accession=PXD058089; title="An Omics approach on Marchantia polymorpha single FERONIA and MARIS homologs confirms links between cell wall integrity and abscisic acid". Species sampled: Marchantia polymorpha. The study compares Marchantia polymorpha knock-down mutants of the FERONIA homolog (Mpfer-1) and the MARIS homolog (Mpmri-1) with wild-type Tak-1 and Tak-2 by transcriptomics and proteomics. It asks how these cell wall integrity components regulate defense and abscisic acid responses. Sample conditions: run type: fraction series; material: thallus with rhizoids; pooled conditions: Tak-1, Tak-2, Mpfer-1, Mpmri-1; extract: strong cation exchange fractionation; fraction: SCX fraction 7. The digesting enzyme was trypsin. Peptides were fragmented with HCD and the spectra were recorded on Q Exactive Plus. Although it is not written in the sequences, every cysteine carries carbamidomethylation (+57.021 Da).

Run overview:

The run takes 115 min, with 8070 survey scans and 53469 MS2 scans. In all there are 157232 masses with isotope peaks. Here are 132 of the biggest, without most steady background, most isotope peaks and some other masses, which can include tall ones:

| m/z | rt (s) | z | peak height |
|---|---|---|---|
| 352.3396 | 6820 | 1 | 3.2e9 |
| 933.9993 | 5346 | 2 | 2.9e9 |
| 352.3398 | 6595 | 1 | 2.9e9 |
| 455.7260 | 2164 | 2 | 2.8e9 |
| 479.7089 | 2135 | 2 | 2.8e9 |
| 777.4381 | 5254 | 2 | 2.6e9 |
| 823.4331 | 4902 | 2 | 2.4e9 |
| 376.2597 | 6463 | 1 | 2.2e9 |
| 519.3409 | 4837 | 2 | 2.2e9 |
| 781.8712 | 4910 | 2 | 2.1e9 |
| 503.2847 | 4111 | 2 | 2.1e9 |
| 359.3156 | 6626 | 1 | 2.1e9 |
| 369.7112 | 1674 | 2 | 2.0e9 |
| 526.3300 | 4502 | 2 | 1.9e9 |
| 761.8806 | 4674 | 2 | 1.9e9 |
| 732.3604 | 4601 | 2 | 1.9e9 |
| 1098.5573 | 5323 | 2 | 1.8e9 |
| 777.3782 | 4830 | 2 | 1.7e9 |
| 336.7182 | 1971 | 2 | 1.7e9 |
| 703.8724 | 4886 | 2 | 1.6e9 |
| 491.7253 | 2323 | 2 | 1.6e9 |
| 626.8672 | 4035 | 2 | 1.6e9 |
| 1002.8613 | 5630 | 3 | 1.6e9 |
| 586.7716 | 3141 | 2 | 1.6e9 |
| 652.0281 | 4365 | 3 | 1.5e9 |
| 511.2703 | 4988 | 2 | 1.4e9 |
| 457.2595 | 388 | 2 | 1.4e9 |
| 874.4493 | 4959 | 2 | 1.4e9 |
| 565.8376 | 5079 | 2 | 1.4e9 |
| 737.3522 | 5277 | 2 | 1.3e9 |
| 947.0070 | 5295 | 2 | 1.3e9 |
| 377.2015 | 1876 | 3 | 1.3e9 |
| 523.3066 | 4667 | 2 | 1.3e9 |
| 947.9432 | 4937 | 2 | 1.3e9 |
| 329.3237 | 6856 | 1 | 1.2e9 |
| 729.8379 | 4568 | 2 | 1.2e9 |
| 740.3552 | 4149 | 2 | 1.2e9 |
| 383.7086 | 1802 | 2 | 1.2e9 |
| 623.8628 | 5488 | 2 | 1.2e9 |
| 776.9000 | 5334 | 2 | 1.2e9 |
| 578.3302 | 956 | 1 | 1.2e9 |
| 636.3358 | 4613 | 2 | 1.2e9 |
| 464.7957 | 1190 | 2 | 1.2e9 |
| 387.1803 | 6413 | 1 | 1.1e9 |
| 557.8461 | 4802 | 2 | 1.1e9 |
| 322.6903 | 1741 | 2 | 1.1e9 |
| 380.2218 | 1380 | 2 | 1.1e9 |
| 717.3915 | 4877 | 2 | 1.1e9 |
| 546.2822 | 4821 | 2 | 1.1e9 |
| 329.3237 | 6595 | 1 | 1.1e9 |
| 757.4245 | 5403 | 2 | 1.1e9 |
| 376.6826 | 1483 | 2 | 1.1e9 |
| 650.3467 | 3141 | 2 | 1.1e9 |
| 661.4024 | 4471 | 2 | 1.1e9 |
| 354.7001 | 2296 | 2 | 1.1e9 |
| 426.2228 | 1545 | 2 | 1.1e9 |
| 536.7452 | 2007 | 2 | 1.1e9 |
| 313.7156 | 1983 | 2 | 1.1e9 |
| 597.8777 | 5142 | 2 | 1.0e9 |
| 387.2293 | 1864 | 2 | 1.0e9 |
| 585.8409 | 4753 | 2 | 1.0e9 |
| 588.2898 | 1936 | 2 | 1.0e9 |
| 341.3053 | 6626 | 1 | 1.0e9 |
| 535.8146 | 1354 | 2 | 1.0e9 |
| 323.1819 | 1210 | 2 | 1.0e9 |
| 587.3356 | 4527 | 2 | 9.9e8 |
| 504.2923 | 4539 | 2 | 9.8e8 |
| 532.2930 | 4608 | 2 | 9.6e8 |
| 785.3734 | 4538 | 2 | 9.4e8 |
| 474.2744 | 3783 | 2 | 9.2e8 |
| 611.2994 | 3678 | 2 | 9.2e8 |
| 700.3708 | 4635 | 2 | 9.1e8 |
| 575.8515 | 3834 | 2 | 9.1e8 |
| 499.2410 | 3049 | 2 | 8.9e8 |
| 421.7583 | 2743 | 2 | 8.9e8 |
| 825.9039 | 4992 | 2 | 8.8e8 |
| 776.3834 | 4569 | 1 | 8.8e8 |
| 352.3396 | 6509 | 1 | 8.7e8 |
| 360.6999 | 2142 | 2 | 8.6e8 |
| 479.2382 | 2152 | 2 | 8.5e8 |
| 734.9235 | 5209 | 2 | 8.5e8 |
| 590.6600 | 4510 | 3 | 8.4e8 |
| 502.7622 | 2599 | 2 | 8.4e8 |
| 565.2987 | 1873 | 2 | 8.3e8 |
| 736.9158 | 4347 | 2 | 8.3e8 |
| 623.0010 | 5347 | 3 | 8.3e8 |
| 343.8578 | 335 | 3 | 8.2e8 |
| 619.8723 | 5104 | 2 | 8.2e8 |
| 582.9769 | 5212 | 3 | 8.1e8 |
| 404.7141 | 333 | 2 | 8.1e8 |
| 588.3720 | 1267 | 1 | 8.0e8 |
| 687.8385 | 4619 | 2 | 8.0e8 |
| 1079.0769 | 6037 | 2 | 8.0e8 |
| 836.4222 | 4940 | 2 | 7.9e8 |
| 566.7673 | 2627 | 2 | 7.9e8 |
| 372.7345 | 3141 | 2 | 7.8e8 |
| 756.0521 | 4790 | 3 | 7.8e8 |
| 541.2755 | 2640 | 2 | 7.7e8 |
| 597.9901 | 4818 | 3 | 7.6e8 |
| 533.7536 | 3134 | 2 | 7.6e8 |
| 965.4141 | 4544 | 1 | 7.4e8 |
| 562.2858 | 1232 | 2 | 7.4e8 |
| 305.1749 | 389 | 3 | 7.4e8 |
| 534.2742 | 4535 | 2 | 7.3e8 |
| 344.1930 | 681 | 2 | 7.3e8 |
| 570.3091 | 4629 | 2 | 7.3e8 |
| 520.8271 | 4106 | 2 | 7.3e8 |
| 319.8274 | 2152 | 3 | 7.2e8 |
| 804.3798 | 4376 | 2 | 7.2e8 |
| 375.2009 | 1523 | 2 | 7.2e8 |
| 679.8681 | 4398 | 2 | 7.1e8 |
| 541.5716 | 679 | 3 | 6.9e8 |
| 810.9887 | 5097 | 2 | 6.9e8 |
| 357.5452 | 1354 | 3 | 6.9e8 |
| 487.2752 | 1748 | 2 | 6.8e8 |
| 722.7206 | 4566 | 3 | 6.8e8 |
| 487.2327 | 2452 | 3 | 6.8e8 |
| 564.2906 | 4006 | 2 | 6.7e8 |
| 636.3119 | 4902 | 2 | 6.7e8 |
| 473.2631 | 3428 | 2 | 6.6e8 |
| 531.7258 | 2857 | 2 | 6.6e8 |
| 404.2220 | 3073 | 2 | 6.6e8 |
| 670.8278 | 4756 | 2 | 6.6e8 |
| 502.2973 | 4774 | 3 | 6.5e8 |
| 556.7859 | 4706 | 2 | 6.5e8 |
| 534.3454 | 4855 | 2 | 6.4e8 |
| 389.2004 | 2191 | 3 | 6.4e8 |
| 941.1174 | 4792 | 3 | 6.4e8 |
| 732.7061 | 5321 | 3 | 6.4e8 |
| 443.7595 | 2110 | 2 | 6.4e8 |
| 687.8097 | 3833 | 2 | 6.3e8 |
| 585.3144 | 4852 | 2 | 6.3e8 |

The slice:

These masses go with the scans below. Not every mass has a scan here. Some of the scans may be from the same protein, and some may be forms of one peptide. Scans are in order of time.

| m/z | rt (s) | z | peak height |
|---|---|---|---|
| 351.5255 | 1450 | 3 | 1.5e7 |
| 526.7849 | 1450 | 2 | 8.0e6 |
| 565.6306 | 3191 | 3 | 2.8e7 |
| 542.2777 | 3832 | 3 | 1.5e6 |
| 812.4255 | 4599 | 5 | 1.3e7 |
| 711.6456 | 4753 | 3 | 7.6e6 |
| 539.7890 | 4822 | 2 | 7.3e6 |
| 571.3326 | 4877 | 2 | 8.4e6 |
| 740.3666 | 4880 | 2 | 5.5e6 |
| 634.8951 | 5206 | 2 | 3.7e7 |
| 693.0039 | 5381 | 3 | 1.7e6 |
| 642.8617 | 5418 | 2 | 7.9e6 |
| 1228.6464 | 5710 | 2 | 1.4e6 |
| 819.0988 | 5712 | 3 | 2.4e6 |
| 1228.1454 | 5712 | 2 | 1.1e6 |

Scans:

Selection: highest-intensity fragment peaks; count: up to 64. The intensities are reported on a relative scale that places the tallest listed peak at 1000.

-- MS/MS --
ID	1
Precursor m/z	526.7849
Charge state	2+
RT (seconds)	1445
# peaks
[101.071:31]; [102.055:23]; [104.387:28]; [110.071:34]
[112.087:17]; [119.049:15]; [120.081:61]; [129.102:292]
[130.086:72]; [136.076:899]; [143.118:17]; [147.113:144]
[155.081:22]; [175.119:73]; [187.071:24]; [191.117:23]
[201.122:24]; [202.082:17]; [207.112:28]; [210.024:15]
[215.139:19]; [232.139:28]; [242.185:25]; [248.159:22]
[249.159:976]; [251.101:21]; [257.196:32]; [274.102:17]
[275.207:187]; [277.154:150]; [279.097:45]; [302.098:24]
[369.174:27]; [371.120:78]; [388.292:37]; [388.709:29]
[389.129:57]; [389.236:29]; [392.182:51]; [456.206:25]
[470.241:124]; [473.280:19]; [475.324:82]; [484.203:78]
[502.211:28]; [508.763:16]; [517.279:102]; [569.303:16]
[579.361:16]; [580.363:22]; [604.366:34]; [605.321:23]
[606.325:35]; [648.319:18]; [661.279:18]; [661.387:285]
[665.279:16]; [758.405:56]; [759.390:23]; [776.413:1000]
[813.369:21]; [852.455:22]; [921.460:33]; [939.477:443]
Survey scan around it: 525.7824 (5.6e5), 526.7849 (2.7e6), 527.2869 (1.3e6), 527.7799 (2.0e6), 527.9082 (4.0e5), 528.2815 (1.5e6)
What each peak is: 147.113 y1 +K, 275.207 y2 +K, 388.292 y3 +I, 475.324 y4 +S, 604.366 y5 +E, 661.387 y6 +G, 776.413 y7 +D, 388.709 y7++, 939.477 y8 +Y, 470.241 y8++, 277.154 b2 +LY, 392.182 b3 +D, 665.279 b6 +GES, 129.102 y1-H2O, 130.086 y1-NH3, 257.196 y2-H2O, 758.405 y7-H2O, 759.390 y7-NH3, 921.460 y8-H2O, 249.159 a2, 187.071 internal GE, 201.122 internal SI, 242.185 internal IK, 251.101 internal YD-CO, 274.102 internal GES, 279.097 internal YD, 302.098 internal DGE, 389.129 internal DGES, 102.055 Imm-E, 136.076 Imm-Y
Rank 1: LYDGESIKK - high
Protein: EF-hand domain-containing protein (AXG93_4461s1300, A0A176WRB5)

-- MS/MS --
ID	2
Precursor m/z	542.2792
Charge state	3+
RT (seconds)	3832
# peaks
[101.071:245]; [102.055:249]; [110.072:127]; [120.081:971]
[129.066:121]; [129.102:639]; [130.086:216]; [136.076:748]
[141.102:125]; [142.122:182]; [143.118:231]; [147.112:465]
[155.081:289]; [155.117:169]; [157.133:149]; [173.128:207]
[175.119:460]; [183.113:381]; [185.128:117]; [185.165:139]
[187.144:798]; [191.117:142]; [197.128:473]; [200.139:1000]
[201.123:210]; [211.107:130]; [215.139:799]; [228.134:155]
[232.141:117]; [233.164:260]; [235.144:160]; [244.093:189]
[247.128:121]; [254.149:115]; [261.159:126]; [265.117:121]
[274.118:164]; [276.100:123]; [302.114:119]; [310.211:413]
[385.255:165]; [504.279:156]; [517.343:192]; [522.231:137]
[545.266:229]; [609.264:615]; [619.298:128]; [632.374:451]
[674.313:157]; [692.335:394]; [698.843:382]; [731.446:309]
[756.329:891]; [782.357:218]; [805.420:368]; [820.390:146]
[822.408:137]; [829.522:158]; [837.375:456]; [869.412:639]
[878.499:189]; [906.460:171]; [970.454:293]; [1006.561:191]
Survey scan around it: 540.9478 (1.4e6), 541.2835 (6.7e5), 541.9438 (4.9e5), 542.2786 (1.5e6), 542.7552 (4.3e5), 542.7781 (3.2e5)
What each peak is: 147.112 y1 +K, 517.343 y4 +TLR, 632.374 y5 +D, 731.446 y6 +V, 878.499 y7 +F, 1006.561 y8 +Q, 698.843 y11++ +DQM(+15.99), 228.134 b2 +NL, 129.102 y1-H2O, 130.086 y1-NH3, 211.107 b2-NH3, 200.139 a2, 101.071 Imm-Q, 120.081 Imm-F
Rank 1: NLDQM(+15.99)QFVDTLRK selected as M+1 - high
Protein: EF-hand domain-containing protein (AXG93_4461s1300, A0A176WRB5)

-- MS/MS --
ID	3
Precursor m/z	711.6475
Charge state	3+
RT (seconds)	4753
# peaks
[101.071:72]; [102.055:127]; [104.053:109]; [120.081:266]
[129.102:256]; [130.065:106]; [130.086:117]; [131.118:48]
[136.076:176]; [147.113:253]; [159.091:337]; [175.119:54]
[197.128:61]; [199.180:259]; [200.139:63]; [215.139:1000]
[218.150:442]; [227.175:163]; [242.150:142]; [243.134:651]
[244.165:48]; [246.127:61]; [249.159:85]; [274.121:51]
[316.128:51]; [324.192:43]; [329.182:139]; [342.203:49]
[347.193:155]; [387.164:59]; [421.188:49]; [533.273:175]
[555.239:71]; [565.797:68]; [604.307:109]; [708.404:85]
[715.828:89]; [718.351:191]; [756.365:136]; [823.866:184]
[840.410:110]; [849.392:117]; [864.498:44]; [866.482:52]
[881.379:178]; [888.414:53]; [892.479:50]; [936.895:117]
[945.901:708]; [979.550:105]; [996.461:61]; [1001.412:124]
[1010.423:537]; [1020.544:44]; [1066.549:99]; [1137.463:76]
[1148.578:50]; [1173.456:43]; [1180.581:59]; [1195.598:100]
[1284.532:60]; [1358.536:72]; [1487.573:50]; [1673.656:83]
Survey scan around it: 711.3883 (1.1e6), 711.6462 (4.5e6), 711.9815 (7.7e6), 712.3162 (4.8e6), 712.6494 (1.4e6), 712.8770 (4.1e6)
What each peak is: 147.113 y1 +K, 218.150 y2 +A, 347.193 y3 +E, 533.273 y4 +W, 604.307 y5 +A, 718.351 y6 +N, 849.392 y7 +M, 996.461 y8 +F, 715.828 y11++ +RDY, 823.866 y13++ +TD, 881.379 y14++ +D, 945.901 y15++ +E, 1010.423 y16++ +E, 243.134 b2 +IE, 1137.463 b9, 1284.532 b10 +F, 129.102 y1-H2O, 130.086 y1-NH3, 200.139 y2-H2O, 329.182 y3-H2O, 936.895 y15-H2O++, 1001.412 y16-H2O++, 421.188 b7-H2O++, 215.139 a2, 316.128 internal WE, 387.164 internal DRD, 102.055 Imm-E, 104.053 Imm-M, 120.081 Imm-F, 136.076 Imm-Y, 159.091 Imm-W
Rank 1: IEEDTDRDYFMNAWEAK - high
Protein: ATP-dependent Clp protease proteolytic subunit (AXG93_1440s1170, A0A176W3A0)

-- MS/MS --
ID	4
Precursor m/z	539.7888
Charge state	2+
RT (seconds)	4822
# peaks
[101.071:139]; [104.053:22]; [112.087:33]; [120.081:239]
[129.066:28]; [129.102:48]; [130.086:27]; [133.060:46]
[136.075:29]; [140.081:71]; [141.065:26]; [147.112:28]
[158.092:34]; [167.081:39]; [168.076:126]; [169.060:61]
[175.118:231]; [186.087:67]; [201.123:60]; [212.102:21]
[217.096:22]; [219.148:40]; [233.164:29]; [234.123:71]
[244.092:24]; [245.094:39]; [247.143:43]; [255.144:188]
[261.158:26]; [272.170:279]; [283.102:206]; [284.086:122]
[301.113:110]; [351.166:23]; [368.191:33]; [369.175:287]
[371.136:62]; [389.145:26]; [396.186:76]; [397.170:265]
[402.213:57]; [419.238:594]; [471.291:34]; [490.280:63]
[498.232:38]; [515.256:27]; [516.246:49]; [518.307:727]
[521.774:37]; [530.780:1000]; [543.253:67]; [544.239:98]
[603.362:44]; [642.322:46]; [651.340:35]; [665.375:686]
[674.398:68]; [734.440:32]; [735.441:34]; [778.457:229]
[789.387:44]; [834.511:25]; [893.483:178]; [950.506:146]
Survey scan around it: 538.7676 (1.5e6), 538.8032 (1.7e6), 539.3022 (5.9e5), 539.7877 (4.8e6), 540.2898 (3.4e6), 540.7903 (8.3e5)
What each peak is: 175.118 y1 +R, 272.170 y2 +P, 419.238 y3 +F, 518.307 y4 +V, 665.375 y5 +F, 778.457 y6 +L, 893.483 y7 +D, 950.506 y8 +G, 186.087 b2 +QG, 301.113 b3 +D, 255.144 y2-NH3, 402.213 y3-NH3, 168.076 b2-H2O, 169.060 b2-NH3, 283.102 b3-H2O, 284.086 b3-NH3, 396.186 b4-H2O, 397.170 b4-NH3, 543.253 b5-H2O, 544.239 b5-NH3, 642.322 b6-H2O, 789.387 b7-H2O, 101.071 a1, 158.092 a2, 530.780 parent-H2O++, 219.148 internal FV-CO, 233.164 internal LF-CO, 247.143 internal FV, 261.158 internal LF, 112.087 Imm-R-NH3, 120.081 Imm-F
Rank 1: QGDLFVFPR - high
Protein: Germin-like protein (MARPO_0008s0175, A0A2R6XMU5)

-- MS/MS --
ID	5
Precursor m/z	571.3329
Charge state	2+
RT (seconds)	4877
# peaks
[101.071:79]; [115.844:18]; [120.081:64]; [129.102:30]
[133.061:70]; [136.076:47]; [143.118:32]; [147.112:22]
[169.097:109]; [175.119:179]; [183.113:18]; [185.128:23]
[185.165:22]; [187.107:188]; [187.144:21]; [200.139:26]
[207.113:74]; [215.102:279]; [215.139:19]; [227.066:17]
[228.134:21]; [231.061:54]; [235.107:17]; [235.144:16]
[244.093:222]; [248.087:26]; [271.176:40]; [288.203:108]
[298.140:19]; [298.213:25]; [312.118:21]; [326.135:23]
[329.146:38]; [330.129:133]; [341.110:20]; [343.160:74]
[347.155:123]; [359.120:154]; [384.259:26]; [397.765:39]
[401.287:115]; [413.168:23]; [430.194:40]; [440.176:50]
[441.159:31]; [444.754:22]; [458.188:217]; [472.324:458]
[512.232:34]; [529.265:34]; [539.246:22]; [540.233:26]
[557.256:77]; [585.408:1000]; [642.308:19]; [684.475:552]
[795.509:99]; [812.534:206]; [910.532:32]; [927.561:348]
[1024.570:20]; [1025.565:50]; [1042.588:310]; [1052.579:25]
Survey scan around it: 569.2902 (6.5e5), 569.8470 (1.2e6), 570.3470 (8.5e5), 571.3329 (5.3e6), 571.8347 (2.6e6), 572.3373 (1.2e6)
What each peak is: 175.119 y1 +R, 288.203 y2 +L, 401.287 y3 +L, 472.324 y4 +A, 585.408 y5 +I, 684.475 y6 +V, 812.534 y7 +Q, 927.561 y8 +D, 1042.588 y9 +D, 215.102 b2 +VD, 330.129 b3 +D, 458.188 b4 +Q, 557.256 b5 +V, 271.176 y2-NH3, 384.259 y3-NH3, 795.509 y7-NH3, 910.532 y8-NH3, 1024.570 y9-H2O, 1025.565 y9-NH3, 312.118 b3-H2O, 440.176 b4-H2O, 441.159 b4-NH3, 539.246 b5-H2O, 540.233 b5-NH3, 187.107 a2, 430.194 a4, 185.128 internal IA, 200.139 internal QV-CO, 228.134 internal QV, 231.061 internal DD, 244.093 internal DQ, 298.213 internal IAL, 343.160 internal DQV, 359.120 internal DDQ, 101.071 Imm-Q
Rank 1: VDDQVIALLR - high
Protein: Germin-like protein (MARPO_0008s0175, A0A2R6XMU5)

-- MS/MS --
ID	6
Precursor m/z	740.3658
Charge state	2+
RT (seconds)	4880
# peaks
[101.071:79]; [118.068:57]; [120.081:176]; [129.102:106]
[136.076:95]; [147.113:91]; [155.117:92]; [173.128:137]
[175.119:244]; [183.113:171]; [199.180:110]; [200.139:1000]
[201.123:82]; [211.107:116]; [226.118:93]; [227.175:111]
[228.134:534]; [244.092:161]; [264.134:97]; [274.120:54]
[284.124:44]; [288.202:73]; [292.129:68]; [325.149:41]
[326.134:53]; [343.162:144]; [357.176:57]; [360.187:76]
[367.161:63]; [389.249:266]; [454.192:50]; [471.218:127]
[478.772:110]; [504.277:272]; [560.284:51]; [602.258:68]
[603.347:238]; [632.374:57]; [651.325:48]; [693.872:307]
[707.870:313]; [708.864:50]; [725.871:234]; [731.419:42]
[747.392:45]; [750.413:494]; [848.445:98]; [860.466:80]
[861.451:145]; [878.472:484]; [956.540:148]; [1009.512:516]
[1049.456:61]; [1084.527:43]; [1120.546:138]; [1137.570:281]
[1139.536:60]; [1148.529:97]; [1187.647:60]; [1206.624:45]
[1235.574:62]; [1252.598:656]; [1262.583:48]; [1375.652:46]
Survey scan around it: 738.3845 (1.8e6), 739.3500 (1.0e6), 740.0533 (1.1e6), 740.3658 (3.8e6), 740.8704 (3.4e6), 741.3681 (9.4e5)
What each peak is: 175.119 y1 +R, 288.202 y2 +L, 389.249 y3 +T, 504.277 y4 +D, 603.347 y5 +V, 750.413 y6 +F, 878.472 y7 +Q, 1009.512 y8 +M, 1137.570 y9 +Q, 1252.598 y10 +D, 228.134 b2 +NL, 343.162 b3 +D, 471.218 b4 +Q, 602.258 b5 +M, 860.466 y7-H2O, 861.451 y7-NH3, 1120.546 y9-NH3, 560.284 y9-H2O++, 1235.574 y10-NH3, 211.107 b2-NH3, 325.149 b3-H2O, 326.134 b3-NH3, 454.192 b4-NH3, 200.139 a2, 244.092 internal DQ, 357.176 internal LDQ, 101.071 Imm-Q, 120.081 Imm-F
Rank 1: NLDQMQFVDTLR - high
Protein: EF-hand domain-containing protein (AXG93_4461s1300, A0A176WRB5)

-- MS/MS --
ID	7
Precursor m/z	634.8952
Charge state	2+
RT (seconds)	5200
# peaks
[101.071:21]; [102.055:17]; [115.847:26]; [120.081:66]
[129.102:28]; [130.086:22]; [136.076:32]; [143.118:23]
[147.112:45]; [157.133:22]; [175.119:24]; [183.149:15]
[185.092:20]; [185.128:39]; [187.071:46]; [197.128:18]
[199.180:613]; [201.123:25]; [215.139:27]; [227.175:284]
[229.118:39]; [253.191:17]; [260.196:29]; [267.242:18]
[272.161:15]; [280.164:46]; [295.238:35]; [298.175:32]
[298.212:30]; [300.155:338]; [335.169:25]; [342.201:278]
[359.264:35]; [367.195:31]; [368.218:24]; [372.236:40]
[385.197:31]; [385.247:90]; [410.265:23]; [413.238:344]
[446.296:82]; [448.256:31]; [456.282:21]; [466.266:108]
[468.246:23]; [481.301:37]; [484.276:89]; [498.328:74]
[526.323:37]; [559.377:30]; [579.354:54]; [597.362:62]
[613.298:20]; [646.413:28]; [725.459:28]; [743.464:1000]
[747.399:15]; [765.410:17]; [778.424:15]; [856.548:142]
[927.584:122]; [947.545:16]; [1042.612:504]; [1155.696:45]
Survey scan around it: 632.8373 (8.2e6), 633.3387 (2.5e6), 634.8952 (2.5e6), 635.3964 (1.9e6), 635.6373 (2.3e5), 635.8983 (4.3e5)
What each peak is: 147.112 y1 +K, 260.196 y2 +I, 359.264 y3 +V, 446.296 y4 +S, 559.377 y5 +I, 646.413 y6 +S, 743.464 y7 +P, 372.236 y7++, 856.548 y8 +L, 927.584 y9 +A, 1042.612 y10 +D, 1155.696 y11 +L, 227.175 b2 +LL, 342.201 b3 +D, 413.238 b4 +A, 526.323 b5 +L, 129.102 y1-H2O, 130.086 y1-NH3, 725.459 y7-H2O, 199.180 a2, 498.328 a5, 157.133 internal AL-CO, 185.092 internal PS, 185.128 internal AL, 187.071 internal DA, 201.123 internal SI, 229.118 internal LD, 280.164 internal LPS-H2O, 298.175 internal LPS, 300.155 internal LDA, 484.276 internal PSISV, 597.362 internal PSISVI
Rank 1: LLDALPSISVIK - high
Protein: EF-hand domain-containing protein (AXG93_4461s1300, A0A176WRB5)

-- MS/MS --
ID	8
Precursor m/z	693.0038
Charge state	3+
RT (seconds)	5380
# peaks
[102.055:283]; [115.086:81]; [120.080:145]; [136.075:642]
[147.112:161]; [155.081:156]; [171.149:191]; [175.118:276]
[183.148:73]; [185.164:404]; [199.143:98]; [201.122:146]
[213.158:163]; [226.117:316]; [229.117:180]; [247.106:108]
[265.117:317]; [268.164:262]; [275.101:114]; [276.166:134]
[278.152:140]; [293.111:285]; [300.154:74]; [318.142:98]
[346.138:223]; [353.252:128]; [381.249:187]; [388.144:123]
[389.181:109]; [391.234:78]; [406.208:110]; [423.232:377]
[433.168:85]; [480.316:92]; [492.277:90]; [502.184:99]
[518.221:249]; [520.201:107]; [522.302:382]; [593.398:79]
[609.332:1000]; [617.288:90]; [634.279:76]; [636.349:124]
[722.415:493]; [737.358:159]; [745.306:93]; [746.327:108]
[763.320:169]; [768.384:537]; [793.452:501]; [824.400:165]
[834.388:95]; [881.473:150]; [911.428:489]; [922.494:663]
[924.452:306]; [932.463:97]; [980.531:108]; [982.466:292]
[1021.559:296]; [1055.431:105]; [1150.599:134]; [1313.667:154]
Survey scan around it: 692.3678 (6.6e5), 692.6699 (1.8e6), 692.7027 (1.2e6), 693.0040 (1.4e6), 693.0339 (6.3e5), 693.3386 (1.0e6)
What each peak is: 175.118 y1 +R, 276.166 y2 +T, 423.232 y3 +F, 522.302 y4 +V, 609.332 y5 +S, 722.415 y6 +L, 793.452 y7 +A, 922.494 y8 +E, 1021.559 y9 +V, 1150.599 y10 +E, 1313.667 y11 +Y, 293.111 b2 +EY, 763.320 b7, 1055.431 b9 +YE, 406.208 y3-NH3, 275.101 b2-H2O, 346.138 b3-H2O, 433.168 b4-H2O, 520.201 b5-H2O, 745.306 b7-H2O, 102.055 a1, 265.117 a2, 201.122 internal LS, 226.117 internal PQ, 229.117 internal EV, 300.154 internal VEA, 389.181 internal PQY, 518.221 internal PQYE, 617.288 internal PQYEV, 746.327 internal PQYEVE, 120.080 Imm-F, 136.075 Imm-Y
Rank 1: EYASSPQYEVEALSVFTR selected as M+1 - high
Protein: EF-hand domain-containing protein (AXG93_4461s1300, A0A176WRB5)

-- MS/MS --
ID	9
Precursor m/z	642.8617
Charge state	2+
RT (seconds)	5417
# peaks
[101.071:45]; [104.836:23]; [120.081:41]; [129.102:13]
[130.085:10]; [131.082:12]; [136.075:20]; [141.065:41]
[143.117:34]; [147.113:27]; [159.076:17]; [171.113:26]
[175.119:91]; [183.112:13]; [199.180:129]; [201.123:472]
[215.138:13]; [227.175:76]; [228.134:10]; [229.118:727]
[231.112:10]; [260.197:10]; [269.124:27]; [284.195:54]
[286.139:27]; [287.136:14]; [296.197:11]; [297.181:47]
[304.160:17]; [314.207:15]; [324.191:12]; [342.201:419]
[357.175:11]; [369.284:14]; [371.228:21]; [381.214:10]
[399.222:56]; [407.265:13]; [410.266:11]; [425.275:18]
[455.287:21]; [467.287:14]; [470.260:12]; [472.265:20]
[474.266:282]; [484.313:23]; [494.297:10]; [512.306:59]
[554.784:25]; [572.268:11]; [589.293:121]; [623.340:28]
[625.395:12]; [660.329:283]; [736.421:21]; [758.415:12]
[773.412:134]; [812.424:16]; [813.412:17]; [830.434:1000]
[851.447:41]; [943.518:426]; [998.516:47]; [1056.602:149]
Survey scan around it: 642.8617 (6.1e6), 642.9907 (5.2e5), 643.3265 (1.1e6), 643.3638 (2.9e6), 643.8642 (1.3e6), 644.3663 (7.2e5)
What each peak is: 175.119 y1 +R, 304.160 y2 +E, 474.266 y4 +GL, 589.293 y5 +D, 660.329 y6 +A, 773.412 y7 +L, 830.434 y8 +G, 943.518 y9 +L, 472.265 y9++, 1056.602 y10 +L, 229.118 b2 +DI, 342.201 b3 +L, 455.287 b4 +L, 512.306 b5 +G, 625.395 b6 +L, 287.136 y2-NH3, 572.268 y5-NH3, 812.424 y8-H2O, 813.412 y8-NH3, 324.191 b3-H2O, 494.297 b5-H2O, 201.123 a2, 314.207 a3, 484.313 a5, 143.117 internal LG-CO, 171.113 internal LG, 199.180 internal IL-CO, 227.175 internal IL, 284.195 internal LLG, 286.139 internal DGL, 357.175 internal GLAD
Rank 1: DILLGLADGLER - high
Protein: EF-hand domain-containing protein (AXG93_4461s1300, A0A176WRB5)
Apparently also in the isolation window: GTQFDITDFLK, charge 2, m/z 642.83; its peaks: 147.113 y1, 159.076 b2, 260.197 y2, 407.265 y3, 623.340 y5, 736.421 y6, 851.447 y7, 998.516 y8

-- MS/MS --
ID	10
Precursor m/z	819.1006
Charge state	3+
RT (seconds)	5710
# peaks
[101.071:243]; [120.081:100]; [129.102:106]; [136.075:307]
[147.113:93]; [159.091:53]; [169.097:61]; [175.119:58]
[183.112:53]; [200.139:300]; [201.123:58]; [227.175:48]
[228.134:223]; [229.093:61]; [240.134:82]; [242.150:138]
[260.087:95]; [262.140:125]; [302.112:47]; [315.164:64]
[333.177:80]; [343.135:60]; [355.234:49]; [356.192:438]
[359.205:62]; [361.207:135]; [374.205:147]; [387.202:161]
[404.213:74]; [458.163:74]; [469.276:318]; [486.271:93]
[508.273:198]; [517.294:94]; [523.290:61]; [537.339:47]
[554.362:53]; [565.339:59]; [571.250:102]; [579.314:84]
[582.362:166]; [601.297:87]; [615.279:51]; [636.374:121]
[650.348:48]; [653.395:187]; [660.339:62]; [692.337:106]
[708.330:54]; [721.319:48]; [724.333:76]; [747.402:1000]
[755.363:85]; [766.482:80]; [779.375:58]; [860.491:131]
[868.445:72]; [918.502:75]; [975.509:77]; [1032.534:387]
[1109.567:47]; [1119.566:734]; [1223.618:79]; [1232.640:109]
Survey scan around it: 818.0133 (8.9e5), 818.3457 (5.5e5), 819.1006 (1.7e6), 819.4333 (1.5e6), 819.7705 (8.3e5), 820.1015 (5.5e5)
What each peak is: 147.113 y1 +K, 262.140 y2 +D, 361.207 y3 +V, 508.273 y4 +F, 579.314 y5 +A, 650.348 y6 +A, 747.402 y7 +P, 374.205 y7++, 860.491 y8 +I, 975.509 y9 +D, 1032.534 y10 +G, 1119.566 y11 +S, 1232.640 y12 +L, 228.134 b2 +NL, 356.192 b3 +Q, 469.276 b4 +L, 582.362 b5 +L, 653.395 b6 +A, 766.482 b7 +L, 129.102 y1-H2O, 779.375 y15-NH3++, 565.339 b5-NH3, 636.374 b6-NH3, 200.139 a2, 554.362 a5, 169.097 internal PA, 183.112 internal LS-H2O, 201.123 internal LS, 227.175 internal LL, 229.093 internal NN, 240.134 internal PAA, 242.150 internal LQ, 260.087 internal SGD, 315.164 internal NLS, 343.135 internal NNN, 355.234 internal LQL, 387.202 internal PAAF, 458.163 internal DNNN, 486.271 internal PAAFV, 601.297 internal PAAFVD, 101.071 Imm-Q, 120.081 Imm-F
Rank 1: NLQLLALDNNNLSGDIPAAFVDK - high
Protein: Malectin-like domain-containing protein (Mp_5g23240, A0AAF6BLE3)

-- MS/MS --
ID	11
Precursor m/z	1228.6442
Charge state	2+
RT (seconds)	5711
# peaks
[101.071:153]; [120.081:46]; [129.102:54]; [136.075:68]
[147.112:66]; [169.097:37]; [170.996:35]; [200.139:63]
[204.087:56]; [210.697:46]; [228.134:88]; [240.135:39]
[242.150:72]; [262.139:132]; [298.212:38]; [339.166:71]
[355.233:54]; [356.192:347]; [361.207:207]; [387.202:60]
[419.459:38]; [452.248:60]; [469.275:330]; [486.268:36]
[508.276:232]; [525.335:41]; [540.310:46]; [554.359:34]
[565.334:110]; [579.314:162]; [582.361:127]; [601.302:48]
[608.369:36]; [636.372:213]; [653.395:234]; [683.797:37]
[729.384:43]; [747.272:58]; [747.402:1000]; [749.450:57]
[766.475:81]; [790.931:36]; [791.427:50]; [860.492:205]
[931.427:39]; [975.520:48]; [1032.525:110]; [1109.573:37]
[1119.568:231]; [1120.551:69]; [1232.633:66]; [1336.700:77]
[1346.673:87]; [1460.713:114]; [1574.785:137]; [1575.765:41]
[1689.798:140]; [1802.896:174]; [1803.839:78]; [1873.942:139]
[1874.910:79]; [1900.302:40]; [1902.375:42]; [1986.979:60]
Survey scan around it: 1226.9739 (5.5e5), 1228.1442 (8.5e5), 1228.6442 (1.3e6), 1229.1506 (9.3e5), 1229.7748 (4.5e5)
What each peak is: 147.112 y1 +K, 262.139 y2 +D, 361.207 y3 +V, 508.276 y4 +F, 579.314 y5 +A, 747.402 y7 +PA, 860.492 y8 +I, 975.520 y9 +D, 1032.525 y10 +G, 1119.568 y11 +S, 1232.633 y12 +L, 1346.673 y13 +N, 1460.713 y14 +N, 1574.785 y15 +N, 1689.798 y16 +D, 1802.896 y17 +L, 1873.942 y18 +A, 1986.979 y19 +L, 228.134 b2 +NL, 356.192 b3 +Q, 469.275 b4 +L, 582.361 b5 +L, 653.395 b6 +A, 766.475 b7 +L, 1336.700 b12, 129.102 y1-H2O, 729.384 y7-H2O, 339.166 b3-NH3, 452.248 b4-NH3, 565.334 b5-NH3, 636.372 b6-NH3, 749.450 b7-NH3, 200.139 a2, 169.097 internal PA, 240.135 internal PAA, 242.150 internal LQ, 298.212 internal LLA, 355.233 internal LQL, 387.202 internal PAAF, 486.268 internal PAAFV, 101.071 Imm-Q, 120.081 Imm-F
Rank 1: NLQLLALDNNNLSGDIPAAFVDK selected as M+1 - high
Protein: Malectin-like domain-containing protein (Mp_5g23240, A0AAF6BLE3)

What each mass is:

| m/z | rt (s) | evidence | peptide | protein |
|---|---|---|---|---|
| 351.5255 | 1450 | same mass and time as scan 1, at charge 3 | LYDGESIKK | EF-hand domain-containing protein (A0A176WRB5) |
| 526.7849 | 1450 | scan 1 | LYDGESIKK | EF-hand domain-containing protein (A0A176WRB5) |
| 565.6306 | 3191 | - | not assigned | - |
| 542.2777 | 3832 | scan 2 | NLDQM(+15.99)QFVDTLRK selected as M+1 | EF-hand domain-containing protein (A0A176WRB5) |
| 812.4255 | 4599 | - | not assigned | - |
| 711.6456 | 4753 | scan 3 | IEEDTDRDYFMNAWEAK | ATP-dependent Clp protease proteolytic subunit (A0A176W3A0) |
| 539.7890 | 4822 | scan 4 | QGDLFVFPR | Germin-like protein (A0A2R6XMU5) |
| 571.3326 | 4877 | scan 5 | VDDQVIALLR | Germin-like protein (A0A2R6XMU5) |
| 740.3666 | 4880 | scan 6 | NLDQMQFVDTLR | EF-hand domain-containing protein (A0A176WRB5) |
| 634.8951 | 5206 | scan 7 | LLDALPSISVIK | EF-hand domain-containing protein (A0A176WRB5) |
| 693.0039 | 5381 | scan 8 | EYASSPQYEVEALSVFTR selected as M+1 | EF-hand domain-containing protein (A0A176WRB5) |
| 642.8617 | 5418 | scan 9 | DILLGLADGLER | EF-hand domain-containing protein (A0A176WRB5) |
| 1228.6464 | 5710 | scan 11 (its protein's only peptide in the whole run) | NLQLLALDNNNLSGDIPAAFVDK selected as M+1 | Malectin-like domain-containing protein (A0AAF6BLE3) (rests on one peptide) |
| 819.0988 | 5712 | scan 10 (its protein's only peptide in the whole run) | NLQLLALDNNNLSGDIPAAFVDK | Malectin-like domain-containing protein (A0AAF6BLE3) (rests on one peptide) |
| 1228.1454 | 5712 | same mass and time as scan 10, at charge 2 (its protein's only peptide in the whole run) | NLQLLALDNNNLSGDIPAAFVDK | Malectin-like domain-containing protein (A0AAF6BLE3) (rests on one peptide) |

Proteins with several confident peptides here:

- Scans 1, 2, 6, 7, 8 and 9: 6 peptides of EF-hand domain-containing protein (AXG93_4461s1300, A0A176WRB5). These scans cover residues 95-106, 121-138, 152-163, 191-203 and 225-233 of its 341 residues.
- Scans 4 and 5: 2 peptides of Germin-like protein (MARPO_0008s0175, A0A2R6XMU5). These scans cover residues 134-142 and 192-201 of its 210 residues.